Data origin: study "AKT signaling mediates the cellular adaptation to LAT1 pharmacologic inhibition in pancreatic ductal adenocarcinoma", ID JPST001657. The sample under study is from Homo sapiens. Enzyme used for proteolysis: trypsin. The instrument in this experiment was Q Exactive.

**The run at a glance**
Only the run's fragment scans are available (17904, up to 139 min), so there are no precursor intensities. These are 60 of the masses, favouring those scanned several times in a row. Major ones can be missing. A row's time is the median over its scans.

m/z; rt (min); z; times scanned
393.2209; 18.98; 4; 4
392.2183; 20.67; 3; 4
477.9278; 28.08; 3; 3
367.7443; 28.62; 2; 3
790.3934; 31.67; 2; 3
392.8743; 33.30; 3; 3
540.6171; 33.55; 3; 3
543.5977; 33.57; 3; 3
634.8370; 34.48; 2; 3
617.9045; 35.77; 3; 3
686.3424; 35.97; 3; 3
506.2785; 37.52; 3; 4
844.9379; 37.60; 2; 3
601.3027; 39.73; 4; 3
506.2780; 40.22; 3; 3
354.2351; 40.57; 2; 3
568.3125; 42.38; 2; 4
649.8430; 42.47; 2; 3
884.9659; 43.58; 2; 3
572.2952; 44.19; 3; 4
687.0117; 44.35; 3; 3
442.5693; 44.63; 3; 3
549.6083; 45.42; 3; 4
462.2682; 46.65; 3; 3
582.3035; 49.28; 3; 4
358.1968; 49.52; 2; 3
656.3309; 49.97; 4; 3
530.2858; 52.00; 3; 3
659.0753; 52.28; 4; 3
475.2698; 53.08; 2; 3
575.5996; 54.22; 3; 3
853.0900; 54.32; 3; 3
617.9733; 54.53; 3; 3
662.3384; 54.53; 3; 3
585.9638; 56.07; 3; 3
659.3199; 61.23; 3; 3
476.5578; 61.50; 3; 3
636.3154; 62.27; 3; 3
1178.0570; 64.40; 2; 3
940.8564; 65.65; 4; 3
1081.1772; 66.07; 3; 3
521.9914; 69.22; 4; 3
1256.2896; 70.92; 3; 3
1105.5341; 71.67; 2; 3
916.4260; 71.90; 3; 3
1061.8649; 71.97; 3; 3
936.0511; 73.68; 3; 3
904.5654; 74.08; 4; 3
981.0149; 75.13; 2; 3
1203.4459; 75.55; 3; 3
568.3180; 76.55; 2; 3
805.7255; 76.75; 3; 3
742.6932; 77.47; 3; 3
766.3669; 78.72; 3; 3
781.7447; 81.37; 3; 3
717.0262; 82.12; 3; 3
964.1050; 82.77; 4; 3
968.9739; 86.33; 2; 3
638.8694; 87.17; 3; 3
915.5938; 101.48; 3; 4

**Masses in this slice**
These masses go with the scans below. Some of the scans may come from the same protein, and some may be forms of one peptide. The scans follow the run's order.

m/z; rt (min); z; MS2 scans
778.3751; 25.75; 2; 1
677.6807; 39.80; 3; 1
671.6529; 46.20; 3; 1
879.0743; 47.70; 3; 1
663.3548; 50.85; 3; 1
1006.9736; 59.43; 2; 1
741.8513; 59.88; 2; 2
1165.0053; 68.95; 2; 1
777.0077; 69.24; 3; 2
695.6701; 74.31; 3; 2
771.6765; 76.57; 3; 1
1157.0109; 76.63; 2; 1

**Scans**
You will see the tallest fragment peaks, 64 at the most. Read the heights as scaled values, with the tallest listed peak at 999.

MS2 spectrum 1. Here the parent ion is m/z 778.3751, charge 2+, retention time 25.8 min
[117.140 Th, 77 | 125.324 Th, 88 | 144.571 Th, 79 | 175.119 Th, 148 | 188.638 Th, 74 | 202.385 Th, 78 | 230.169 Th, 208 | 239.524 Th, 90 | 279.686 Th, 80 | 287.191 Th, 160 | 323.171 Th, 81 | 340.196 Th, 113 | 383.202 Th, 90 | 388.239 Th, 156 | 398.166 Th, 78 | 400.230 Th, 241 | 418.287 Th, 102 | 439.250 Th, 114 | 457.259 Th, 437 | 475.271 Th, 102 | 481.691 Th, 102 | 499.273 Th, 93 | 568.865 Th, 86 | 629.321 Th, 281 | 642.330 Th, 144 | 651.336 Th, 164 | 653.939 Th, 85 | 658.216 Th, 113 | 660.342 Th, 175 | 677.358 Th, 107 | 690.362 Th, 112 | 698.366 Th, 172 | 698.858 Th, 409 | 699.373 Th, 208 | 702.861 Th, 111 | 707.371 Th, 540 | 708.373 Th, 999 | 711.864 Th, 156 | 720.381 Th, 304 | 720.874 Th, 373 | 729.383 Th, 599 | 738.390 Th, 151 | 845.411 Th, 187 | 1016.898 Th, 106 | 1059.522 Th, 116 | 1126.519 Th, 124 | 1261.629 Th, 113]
Best hit: [+229.1629]-GTSPS[+79.9663]SSSRPQR (confidence 25%); else [+229.1629]-GTSPSSSS[+79.9663]RPQR (confidence 25%); else [+229.1629]-GTSPSSS[+79.9663]SRPQR (confidence 20%); else [+229.1629]-GTSPSS[+79.9663]SSRPQR (confidence 20%)
Protein: Nuclear pore complex protein Nup93 (NUP93, Q8N1F7)
Fragment matches, taking the likeliest candidate: 175.12 (y1), 230.17 (intact tag), 287.19 (b1), 383.20 (y3-NH3), 388.24 (b2), 400.23 (y3), 457.26 (b3-H2O), 475.27 (b3), 642.33 (b11-H3PO4++), 729.38 (precursor-H3PO4++)

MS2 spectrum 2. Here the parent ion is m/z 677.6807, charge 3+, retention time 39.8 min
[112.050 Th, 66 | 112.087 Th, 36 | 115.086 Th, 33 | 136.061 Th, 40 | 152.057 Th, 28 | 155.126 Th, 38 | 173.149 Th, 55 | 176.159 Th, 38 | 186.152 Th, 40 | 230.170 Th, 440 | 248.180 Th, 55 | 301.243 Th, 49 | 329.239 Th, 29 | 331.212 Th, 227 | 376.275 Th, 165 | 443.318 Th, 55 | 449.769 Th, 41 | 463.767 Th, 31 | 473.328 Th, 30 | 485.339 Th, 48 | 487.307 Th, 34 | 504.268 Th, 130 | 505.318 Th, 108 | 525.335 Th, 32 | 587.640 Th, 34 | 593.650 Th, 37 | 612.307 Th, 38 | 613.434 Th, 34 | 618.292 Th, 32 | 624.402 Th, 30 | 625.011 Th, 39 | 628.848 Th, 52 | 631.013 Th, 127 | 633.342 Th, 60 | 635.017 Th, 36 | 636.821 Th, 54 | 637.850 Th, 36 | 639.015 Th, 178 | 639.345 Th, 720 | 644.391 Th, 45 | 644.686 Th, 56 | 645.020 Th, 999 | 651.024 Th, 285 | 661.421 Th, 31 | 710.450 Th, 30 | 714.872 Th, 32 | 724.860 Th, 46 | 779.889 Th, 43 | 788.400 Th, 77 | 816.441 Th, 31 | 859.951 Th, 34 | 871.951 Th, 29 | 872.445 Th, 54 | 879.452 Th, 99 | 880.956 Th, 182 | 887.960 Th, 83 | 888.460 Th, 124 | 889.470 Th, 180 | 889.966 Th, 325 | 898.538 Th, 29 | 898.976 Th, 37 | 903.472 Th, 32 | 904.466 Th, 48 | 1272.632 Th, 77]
Best hit: [+229.1629]-VRGVS[+79.9663]SESSGDREK[+229.1629] (confidence 90%); else [+229.1629]-VRGVSS[+79.9663]ESSGDREK[+229.1629] (confidence 5%)
Protein: Splicing factor 3B subunit 2 (SF3B2, Q13435)
Fragment matches, taking the likeliest candidate: 112.09 (Imm-R-NH3), 230.17 (intact tag), 301.24 (a1), 329.24 (b1), 331.21 (y3++), 376.28 (y1), 463.77 (b7-H3PO4++), 485.34 (b2), 487.31 (y2-H2O), 504.27 (y7++), 505.32 (y2), 525.34 (b3-NH3), 612.31 (y9++), 624.40 (b4-NH3), 636.82 (b11-H3PO4++), 644.39 (y3-NH3), 645.02 (precursor-H3PO4+++), 661.42 (y3), 710.45 (b5-H3PO4), 714.87 (b12-H3PO4++), 724.86 (y12-H3PO4++), 816.44 (y5-NH3), 903.47 (y6-NH3), 1272.63 (b11-H3PO4)

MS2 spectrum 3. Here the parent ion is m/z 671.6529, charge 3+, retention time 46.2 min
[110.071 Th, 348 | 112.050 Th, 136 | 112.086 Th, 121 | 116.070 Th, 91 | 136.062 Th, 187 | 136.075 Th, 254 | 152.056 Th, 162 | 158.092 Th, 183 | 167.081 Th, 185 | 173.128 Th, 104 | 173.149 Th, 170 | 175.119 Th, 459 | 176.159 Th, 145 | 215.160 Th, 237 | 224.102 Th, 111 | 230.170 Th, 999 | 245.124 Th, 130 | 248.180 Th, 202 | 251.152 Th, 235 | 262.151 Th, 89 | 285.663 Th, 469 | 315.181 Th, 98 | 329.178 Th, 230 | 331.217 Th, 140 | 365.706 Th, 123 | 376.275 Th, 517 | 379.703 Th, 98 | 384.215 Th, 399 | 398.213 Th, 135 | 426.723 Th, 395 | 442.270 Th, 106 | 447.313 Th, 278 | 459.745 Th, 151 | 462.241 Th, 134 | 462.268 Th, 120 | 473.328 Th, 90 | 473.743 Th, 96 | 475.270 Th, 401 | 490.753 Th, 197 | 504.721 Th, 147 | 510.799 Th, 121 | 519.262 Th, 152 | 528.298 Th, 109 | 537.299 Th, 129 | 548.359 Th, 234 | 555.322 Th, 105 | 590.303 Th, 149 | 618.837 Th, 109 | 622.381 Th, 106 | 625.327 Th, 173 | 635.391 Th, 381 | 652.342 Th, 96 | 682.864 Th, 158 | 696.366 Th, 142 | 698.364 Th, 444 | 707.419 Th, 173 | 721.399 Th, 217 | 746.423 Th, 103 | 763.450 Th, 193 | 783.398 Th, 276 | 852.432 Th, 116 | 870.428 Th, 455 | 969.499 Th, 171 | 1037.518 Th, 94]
Best hit: [+229.1629]-RDS[+79.9663]STSTVSSAYTVSR (confidence 90%); else [+229.1629]-RDSS[+79.9663]TSTVSSAYTVSR (confidence 5%)
Protein: Zinc finger protein GLI2 (GLI2, P10070)
Fragment matches, taking the likeliest candidate: 112.09 (Imm-R-NH3), 136.08 (Imm-Y), 158.09 (y1-NH3), 175.12 (y1), 230.17 (intact tag), 245.12 (y2-NH3), 251.15 (b2++), 262.15 (y2), 285.66 (b3-H3PO4++), 329.18 (b4-H3PO4++), 379.70 (b5-H3PO4++), 462.27 (y4), 473.74 (b7-H3PO4++), 625.33 (y5), 696.37 (y6), 783.40 (y7), 870.43 (y8), 969.50 (y9)

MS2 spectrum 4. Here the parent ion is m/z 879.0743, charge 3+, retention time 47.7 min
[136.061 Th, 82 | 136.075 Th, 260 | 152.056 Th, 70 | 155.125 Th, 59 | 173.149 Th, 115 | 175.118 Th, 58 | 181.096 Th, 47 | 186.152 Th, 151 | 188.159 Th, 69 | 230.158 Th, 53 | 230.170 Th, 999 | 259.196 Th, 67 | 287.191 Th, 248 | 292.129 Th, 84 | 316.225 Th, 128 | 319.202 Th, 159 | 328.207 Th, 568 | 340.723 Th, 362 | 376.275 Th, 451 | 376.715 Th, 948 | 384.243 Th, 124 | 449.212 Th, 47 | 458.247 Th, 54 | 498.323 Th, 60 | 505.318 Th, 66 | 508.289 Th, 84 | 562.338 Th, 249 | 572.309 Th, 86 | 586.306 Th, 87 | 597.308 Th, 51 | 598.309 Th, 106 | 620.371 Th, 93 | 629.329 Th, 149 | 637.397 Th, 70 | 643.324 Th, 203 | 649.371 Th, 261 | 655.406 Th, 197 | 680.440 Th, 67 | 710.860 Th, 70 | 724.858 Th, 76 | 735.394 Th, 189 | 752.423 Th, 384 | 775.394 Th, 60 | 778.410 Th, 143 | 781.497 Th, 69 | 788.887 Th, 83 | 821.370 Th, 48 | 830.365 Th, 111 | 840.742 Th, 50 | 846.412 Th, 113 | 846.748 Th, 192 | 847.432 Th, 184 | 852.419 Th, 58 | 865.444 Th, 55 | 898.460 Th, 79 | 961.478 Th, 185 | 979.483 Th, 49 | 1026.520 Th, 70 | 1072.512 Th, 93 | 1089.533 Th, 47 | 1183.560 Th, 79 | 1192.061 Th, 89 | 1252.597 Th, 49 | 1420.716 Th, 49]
Best hit: [+229.1629]-GPPRN[+0.9840]Y[+79.9663]QQNYQNSESGEK[+229.1629] (confidence 85%)
Protein: Y-box-binding protein 1 (YBX1, P67809)
Fragment matches: 136.08 (Imm-Y), 230.17 (intact tag), 259.20 (a1), 287.19 (b1), 292.13 (int YQ), 319.20 (b4++), 376.28 (y1), 376.72 (b5++), 384.24 (b2), 505.32 (y2), 562.34 (y3), 620.37 (b4-NH3), 637.40 (b4), 649.37 (y4), 735.39 (b5-NH3), 752.42 (b5), 778.41 (y5), 846.41 (precursor-H3PO4+++), 846.75 (precursor-H3PO4+++ isotope), 847.43 (y6-H2O), 865.44 (y6), 961.48 (y7-H2O), 979.48 (y7), 1089.53 (y8-H2O), 1252.60 (y9-H2O)

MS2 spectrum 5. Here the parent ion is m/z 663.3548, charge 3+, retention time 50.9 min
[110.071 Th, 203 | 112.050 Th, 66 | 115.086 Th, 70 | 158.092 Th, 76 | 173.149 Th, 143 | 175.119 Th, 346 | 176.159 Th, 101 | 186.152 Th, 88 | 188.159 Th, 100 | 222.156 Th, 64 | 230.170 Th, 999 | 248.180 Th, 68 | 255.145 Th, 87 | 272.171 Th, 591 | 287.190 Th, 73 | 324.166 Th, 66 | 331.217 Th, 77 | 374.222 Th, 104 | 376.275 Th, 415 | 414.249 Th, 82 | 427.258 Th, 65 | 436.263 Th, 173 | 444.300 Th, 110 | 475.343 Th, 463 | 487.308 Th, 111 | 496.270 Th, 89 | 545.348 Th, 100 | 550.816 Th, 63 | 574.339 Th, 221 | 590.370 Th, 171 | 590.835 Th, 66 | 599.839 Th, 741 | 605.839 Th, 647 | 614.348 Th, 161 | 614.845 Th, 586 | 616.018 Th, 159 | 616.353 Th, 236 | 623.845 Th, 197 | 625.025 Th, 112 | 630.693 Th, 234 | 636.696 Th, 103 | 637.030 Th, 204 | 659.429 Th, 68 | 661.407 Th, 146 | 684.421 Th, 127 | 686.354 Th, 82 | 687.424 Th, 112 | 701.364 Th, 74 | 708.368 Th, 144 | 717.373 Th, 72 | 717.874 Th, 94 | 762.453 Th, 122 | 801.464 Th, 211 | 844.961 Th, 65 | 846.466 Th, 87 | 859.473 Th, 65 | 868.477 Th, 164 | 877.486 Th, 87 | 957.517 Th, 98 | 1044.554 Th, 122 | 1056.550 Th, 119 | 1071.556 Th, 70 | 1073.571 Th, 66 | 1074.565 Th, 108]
Best hit: [+229.1629]-TLTRTS[+79.9663]QETADVK[+229.1629] (confidence 70%); else [+229.1629]-TLTRT[+79.9663]SQETADVK[+229.1629] (confidence 30%)
Protein: Nuclear pore complex protein Nup93 (NUP93, Q8N1F7)
Fragment matches, taking the likeliest candidate: 230.17 (intact tag), 331.22 (b1), 376.28 (y1), 436.26 (b6-H3PO4++), 444.30 (b2), 475.34 (y2), 545.35 (b3), 590.37 (y3), 630.69 (precursor-H3PO4+++), 661.41 (y4), 684.42 (b4-NH3), 708.37 (b11-H3PO4++), 762.45 (y5)

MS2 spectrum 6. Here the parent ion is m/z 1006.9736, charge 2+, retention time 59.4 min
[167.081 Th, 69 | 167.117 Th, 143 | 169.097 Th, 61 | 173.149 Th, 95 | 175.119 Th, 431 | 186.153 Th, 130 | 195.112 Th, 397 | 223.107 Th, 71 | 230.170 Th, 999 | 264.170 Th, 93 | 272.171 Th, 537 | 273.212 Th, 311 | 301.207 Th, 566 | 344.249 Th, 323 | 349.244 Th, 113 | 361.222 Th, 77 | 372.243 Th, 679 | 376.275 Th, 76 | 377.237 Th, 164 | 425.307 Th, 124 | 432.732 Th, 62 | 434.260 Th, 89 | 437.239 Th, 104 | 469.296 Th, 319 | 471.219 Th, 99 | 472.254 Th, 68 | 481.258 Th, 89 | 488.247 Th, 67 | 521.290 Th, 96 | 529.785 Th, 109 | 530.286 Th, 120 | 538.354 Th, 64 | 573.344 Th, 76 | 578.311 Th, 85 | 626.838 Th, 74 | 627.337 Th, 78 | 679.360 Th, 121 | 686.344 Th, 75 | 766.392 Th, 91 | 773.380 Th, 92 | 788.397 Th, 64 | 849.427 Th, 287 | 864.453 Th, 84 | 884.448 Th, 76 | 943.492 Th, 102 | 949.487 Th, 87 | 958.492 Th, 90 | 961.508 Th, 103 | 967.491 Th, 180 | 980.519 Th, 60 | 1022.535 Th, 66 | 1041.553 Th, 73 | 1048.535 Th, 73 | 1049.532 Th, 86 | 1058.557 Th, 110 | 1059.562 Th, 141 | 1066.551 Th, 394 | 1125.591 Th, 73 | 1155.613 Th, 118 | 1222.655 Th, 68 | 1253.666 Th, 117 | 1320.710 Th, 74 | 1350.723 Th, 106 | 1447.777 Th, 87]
Best hit: [+229.1629]-FGSTGST[+79.9663]PPVSPTPSER (confidence 85%)
Protein: Myocardin-related transcription factor A (MRTFA, Q969V6)
Fragment matches: 175.12 (y1), 230.17 (intact tag), 349.24 (a1), 377.24 (b1), 434.26 (b2), 471.22 (y4-NH3), 488.25 (y4), 521.29 (b3), 679.36 (b5), 686.34 (y6), 766.39 (b6), 773.38 (y7), 849.43 (b7-H3PO4), 1048.54 (y10-H2O), 1049.53 (y10-NH3), 1066.55 (y10)

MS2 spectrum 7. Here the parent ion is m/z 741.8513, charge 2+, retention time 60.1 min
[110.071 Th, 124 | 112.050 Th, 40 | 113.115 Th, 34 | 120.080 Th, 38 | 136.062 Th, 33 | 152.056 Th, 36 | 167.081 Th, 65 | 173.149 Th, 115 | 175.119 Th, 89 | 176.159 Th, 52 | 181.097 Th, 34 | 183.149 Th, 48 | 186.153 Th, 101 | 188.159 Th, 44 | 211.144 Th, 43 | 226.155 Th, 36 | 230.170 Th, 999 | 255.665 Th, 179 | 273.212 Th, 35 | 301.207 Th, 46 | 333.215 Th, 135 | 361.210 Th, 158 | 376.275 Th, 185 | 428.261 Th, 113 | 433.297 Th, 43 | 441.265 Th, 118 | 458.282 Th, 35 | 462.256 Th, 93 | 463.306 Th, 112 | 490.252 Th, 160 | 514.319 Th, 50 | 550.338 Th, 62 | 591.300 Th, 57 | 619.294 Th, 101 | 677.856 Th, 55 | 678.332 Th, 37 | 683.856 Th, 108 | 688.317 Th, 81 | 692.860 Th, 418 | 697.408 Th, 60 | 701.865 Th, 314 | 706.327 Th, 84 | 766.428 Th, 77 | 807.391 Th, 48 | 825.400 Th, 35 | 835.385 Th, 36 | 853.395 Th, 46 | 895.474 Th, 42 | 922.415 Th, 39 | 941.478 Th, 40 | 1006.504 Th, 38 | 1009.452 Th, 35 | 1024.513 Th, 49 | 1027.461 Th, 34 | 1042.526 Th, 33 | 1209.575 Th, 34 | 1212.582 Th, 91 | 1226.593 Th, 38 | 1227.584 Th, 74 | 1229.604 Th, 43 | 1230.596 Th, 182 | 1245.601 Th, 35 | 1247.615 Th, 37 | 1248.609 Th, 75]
Best hit: [+229.1629]-MEES[+79.9663]FSSK[+229.1629] (confidence 90%); else [+229.1629]-MEESFS[+79.9663]SK[+229.1629] (confidence 5%)
Protein: Lamina-associated polypeptide 2, isoforms beta/gamma (TMPO, P42167)
Fragment matches, taking the likeliest candidate: 120.08 (Imm-F), 230.17 (intact tag), 333.22 (a1), 361.21 (b1), 376.28 (y1), 462.26 (a2), 463.31 (y2), 490.25 (b2), 550.34 (y3), 591.30 (a3), 619.29 (b3), 688.32 (b4-H3PO4), 692.86 (precursor-H3PO4++), 697.41 (y4), 766.43 (y5-H3PO4), 835.39 (b5-H3PO4), 895.47 (y6-H3PO4), 922.42 (b6-H3PO4), 1009.45 (b7-H3PO4), 1024.51 (y7-H3PO4)

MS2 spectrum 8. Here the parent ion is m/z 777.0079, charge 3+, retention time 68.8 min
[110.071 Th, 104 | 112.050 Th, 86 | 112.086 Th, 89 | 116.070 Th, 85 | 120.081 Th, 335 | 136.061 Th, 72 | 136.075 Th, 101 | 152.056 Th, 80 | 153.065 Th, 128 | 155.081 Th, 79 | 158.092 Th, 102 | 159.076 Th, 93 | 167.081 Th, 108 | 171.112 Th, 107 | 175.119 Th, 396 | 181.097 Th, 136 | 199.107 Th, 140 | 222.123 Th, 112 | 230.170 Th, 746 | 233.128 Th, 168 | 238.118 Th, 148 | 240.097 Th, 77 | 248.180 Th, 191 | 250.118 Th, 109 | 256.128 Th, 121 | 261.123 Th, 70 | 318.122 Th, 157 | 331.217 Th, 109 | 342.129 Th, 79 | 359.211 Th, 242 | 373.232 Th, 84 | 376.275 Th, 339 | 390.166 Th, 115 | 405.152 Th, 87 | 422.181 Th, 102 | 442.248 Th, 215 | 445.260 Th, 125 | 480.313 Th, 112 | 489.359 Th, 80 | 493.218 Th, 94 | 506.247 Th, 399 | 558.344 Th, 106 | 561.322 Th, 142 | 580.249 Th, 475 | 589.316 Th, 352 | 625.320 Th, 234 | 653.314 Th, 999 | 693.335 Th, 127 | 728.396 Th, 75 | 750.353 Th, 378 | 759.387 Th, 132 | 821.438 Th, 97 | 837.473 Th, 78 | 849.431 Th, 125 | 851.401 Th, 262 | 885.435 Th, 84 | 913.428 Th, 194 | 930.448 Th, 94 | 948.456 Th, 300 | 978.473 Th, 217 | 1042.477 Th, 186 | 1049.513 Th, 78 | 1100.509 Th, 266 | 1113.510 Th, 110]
Best hit: [+229.1629]-EM[+15.9949]FPYEAS[+79.9663]TPTGISASC[+57.0215]R (confidence 50%); else [+229.1629]-EM[+15.9949]FPYEAST[+79.9663]PTGISASC[+57.0215]R (confidence 45%)
Protein: Lamina-associated polypeptide 2, isoforms beta/gamma (TMPO, P42167)
Fragment matches, taking the likeliest candidate: 112.09 (Imm-R-NH3), 120.08 (Imm-F), 136.08 (Imm-Y), 158.09 (y1-NH3), 159.08 (int TG), 171.11 (int GI), 175.12 (y1), 181.10 (int TP-H2O), 199.11 (int TP), 230.17 (intact tag), 233.13 (int PY-CO), 238.12 (int PTG-H2O), 256.13 (int PTG), 261.12 (int PY), 318.12 (y2-NH3), 331.22 (a1), 359.21 (b1), 390.17 (int PYE), 405.15 (y3-NH3), 422.18 (y3), 442.25 (b2-CH4SO), 493.22 (y4), 506.25 (b2), 580.25 (y5), 589.32 (b3-CH4SO), 625.32 (a3), 653.31 (b3), 693.34 (y6), 750.35 (y7), 849.43 (b5-CH4SO), 851.40 (y8), 885.44 (a5), 913.43 (b5), 930.45 (y9-H2O), 948.46 (y9), 978.47 (b6-CH4SO), 1042.48 (b6), 1049.51 (b7-CH4SO), 1113.51 (b7)

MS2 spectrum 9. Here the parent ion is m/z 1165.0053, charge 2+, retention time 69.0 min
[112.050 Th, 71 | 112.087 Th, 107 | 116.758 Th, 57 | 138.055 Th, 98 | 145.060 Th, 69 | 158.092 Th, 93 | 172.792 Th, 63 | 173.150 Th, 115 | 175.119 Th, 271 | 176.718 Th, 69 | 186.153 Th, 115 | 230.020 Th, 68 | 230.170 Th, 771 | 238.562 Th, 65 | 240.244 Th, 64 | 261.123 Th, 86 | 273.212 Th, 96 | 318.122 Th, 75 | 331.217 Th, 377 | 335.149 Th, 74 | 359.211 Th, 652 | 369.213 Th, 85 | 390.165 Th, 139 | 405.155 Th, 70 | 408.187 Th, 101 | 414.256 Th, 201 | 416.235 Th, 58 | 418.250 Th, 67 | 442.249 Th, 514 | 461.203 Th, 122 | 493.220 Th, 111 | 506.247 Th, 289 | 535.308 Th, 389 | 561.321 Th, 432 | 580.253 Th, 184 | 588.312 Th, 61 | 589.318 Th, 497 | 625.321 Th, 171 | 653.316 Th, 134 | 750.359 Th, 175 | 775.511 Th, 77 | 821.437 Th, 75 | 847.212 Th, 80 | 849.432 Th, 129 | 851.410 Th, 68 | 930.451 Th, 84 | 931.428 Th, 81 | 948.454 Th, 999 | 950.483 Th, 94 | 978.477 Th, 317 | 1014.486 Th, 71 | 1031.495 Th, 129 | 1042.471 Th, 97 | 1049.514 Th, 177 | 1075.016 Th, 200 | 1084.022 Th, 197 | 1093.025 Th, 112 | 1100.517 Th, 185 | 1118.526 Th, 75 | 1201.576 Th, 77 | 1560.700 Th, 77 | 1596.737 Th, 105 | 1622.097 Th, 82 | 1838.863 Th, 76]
Best hit: [+229.1629]-EM[+15.9949]FPYEAS[+79.9663]TPTGISASC[+57.0215]R (confidence 60%); else [+229.1629]-EM[+15.9949]FPYEAST[+79.9663]PTGISASC[+57.0215]R (confidence 40%)
Protein: Lamina-associated polypeptide 2, isoforms beta/gamma (TMPO, P42167)
Fragment matches, taking the likeliest candidate: 112.09 (Imm-R-NH3), 158.09 (y1-NH3), 175.12 (y1), 230.17 (intact tag), 261.12 (int PY), 318.12 (y2-NH3), 331.22 (a1), 335.15 (y2), 359.21 (b1), 369.21 (int PTGI), 390.17 (int PYE), 405.16 (y3-NH3), 442.25 (b2-CH4SO), 461.20 (int PYEA), 493.22 (y4), 506.25 (b2), 580.25 (y5), 589.32 (b3-CH4SO), 625.32 (a3), 653.32 (b3), 750.36 (b4), 849.43 (b5-CH4SO), 851.41 (y8), 930.45 (y9-H2O), 931.43 (y9-NH3), 948.45 (y9), 978.48 (b6-CH4SO), 1014.49 (a6), 1031.50 (y10-H2O), 1042.47 (b6), 1049.51 (y10), 1118.53 (y11-H3PO4)

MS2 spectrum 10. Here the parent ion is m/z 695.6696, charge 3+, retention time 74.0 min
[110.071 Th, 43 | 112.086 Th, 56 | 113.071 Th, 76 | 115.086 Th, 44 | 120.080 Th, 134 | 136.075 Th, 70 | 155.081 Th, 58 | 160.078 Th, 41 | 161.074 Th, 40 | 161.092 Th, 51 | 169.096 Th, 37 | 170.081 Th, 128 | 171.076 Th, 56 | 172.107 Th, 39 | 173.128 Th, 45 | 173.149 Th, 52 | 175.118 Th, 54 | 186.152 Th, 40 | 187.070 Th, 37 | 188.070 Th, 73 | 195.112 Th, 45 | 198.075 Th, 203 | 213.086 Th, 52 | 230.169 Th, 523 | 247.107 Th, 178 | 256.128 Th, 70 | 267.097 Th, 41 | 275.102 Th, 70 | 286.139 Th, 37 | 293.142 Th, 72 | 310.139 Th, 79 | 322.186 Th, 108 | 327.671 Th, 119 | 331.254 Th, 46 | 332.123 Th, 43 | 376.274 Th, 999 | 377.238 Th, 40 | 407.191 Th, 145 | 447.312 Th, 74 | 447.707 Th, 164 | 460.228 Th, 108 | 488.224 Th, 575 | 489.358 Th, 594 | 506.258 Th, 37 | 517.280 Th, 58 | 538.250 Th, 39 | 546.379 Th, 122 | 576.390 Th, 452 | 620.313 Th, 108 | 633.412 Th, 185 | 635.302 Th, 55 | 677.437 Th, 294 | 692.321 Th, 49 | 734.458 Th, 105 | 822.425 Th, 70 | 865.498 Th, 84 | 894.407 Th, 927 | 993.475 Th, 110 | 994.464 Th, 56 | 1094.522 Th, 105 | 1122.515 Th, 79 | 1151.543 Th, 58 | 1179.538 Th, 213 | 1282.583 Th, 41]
Best hit: [+42.0106]-S[+79.9663]YGRPPPDVEGMTSLK[+229.1629] (confidence 99%)
Protein: Serine/arginine-rich splicing factor 2 (SRSF2, Q01130)
Fragment matches: 112.09 (Imm-R-NH3), 136.08 (Imm-Y), 187.07 (int EG), 195.11 (int PP), 213.09 (int PD), 230.17 (intact tag), 275.10 (b2-H3PO4), 286.14 (int VEG), 293.14 (b5-H3PO4++), 310.14 (int PPD), 332.12 (b3-H3PO4), 376.27 (y1), 407.19 (int PPPD), 447.71 (b8-H3PO4++), 488.22 (b4-H3PO4), 489.36 (y2), 506.26 (int PPPDV), 538.25 (int PPDVE), 576.39 (y3), 635.30 (int PPPDVE), 677.44 (y4), 865.50 (y6), 894.41 (b8-H3PO4), 993.48 (b9-H3PO4), 1122.52 (b10-H3PO4), 1179.54 (b11-H3PO4)

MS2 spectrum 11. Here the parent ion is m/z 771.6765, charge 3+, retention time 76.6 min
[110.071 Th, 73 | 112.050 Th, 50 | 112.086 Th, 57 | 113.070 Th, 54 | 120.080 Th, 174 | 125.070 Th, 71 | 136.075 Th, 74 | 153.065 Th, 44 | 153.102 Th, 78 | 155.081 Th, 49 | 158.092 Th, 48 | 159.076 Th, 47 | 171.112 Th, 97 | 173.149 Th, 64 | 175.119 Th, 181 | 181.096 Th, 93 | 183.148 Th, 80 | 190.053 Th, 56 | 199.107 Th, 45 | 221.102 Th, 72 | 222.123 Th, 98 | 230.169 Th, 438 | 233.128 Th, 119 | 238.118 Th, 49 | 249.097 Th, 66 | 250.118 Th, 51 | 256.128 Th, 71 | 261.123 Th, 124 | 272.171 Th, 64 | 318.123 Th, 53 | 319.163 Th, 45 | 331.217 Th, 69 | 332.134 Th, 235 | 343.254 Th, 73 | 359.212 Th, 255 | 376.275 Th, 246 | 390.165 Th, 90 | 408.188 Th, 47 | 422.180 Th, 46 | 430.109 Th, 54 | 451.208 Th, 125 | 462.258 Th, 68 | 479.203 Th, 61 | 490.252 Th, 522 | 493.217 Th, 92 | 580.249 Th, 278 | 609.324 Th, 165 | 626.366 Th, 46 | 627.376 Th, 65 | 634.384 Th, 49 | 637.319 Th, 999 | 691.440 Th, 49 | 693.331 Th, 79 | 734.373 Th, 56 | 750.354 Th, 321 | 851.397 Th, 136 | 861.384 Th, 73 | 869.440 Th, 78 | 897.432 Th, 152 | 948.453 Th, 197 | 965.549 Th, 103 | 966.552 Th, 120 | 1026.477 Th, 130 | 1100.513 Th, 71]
Best hit: [+229.1629]-EMFPYEAST[+79.9663]PTGISASC[+57.0215]R (confidence 80%); else [+229.1629]-EMFPYEAS[+79.9663]TPTGISASC[+57.0215]R (confidence 20%)
Protein: Lamina-associated polypeptide 2, isoforms beta/gamma (TMPO, P42167)
Fragment matches, taking the likeliest candidate: 112.09 (Imm-R-NH3), 120.08 (Imm-F), 136.08 (Imm-Y), 158.09 (y1-NH3), 159.08 (int AS), 171.11 (int GI), 175.12 (y1), 181.10 (int PT-H2O), 199.11 (int PT), 230.17 (intact tag), 233.13 (int PY-CO), 238.12 (int PTG-H2O), 256.13 (int PTG), 261.12 (int PY), 318.12 (y2-NH3), 331.22 (a1), 359.21 (b1), 390.17 (int PYE), 408.19 (int FPY), 422.18 (y3), 462.26 (a2), 490.25 (b2), 493.22 (y4), 580.25 (y5), 609.32 (a3), 637.32 (b3), 693.33 (y6), 734.37 (b4), 750.35 (y7), 851.40 (y8), 869.44 (a5), 897.43 (b5), 948.45 (y9), 1026.48 (b6)

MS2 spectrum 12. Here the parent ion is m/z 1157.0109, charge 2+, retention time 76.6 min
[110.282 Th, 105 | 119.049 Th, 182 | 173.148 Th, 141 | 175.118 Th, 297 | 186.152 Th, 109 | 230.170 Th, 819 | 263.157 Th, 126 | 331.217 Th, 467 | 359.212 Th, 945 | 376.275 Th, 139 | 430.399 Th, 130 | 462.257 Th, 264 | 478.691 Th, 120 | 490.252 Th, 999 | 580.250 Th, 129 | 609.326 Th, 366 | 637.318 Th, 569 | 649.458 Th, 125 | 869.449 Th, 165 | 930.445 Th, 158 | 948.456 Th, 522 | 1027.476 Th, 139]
Best hit: [+229.1629]-EMFPYEAST[+79.9663]PTGISASC[+57.0215]R (confidence 65%); else [+229.1629]-EMFPYEAS[+79.9663]TPTGISASC[+57.0215]R (confidence 15%); else [+229.1629]-EMFPY[+79.9663]EASTPTGISASC[+57.0215]R (confidence 10%)
Protein: Lamina-associated polypeptide 2, isoforms beta/gamma (TMPO, P42167)
Fragment matches, taking the likeliest candidate: 175.12 (y1), 230.17 (intact tag), 331.22 (a1), 359.21 (b1), 462.26 (a2), 490.25 (b2), 580.25 (y5), 609.33 (a3), 637.32 (b3), 930.45 (y9-H2O), 948.46 (y9)

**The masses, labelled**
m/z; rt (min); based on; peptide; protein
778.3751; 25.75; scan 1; [+229.1629]-GTSPS[+79.9663]SSSRPQR (site uncertain); NUP93
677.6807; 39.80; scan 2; [+229.1629]-VRGVS[+79.9663]SESSGDREK[+229.1629] (site uncertain); SF3B2
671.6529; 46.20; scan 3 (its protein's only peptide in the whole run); [+229.1629]-RDS[+79.9663]STSTVSSAYTVSR (site uncertain); GLI2 (rests on one peptide)
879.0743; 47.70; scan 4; [+229.1629]-GPPRN[+0.9840]Y[+79.9663]QQNYQNSESGEK[+229.1629]; YBX1
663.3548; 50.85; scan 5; [+229.1629]-TLTRTS[+79.9663]QETADVK[+229.1629] (site uncertain); NUP93
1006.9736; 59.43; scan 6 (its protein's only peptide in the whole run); [+229.1629]-FGSTGST[+79.9663]PPVSPTPSER; MRTFA (rests on one peptide)
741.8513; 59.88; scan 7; [+229.1629]-MEES[+79.9663]FSSK[+229.1629] (site uncertain); TMPO
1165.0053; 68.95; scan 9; [+229.1629]-EM[+15.9949]FPYEAS[+79.9663]TPTGISASC[+57.0215]R (site uncertain); TMPO
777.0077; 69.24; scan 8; [+229.1629]-EM[+15.9949]FPYEAS[+79.9663]TPTGISASC[+57.0215]R (site uncertain); TMPO
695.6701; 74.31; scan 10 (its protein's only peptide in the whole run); [+42.0106]-S[+79.9663]YGRPPPDVEGMTSLK[+229.1629]; SRSF2 (rests on one peptide)
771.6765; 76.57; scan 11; [+229.1629]-EMFPYEAST[+79.9663]PTGISASC[+57.0215]R (site uncertain); TMPO
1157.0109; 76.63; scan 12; [+229.1629]-EMFPYEAST[+79.9663]PTGISASC[+57.0215]R (site uncertain); TMPO

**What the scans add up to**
- Scans 1 and 5: 2 peptides of Nuclear pore complex protein Nup93 (NUP93, Q8N1F7). These scans cover residues 47-59 and 765-776 of its 819 residues.
- Scans 7, 8, 9, 11 and 12: 2 peptides of Lamina-associated polypeptide 2, isoforms beta/gamma (TMPO, P42167). These scans cover residues 347-364 and 382-389 of its 454 residues.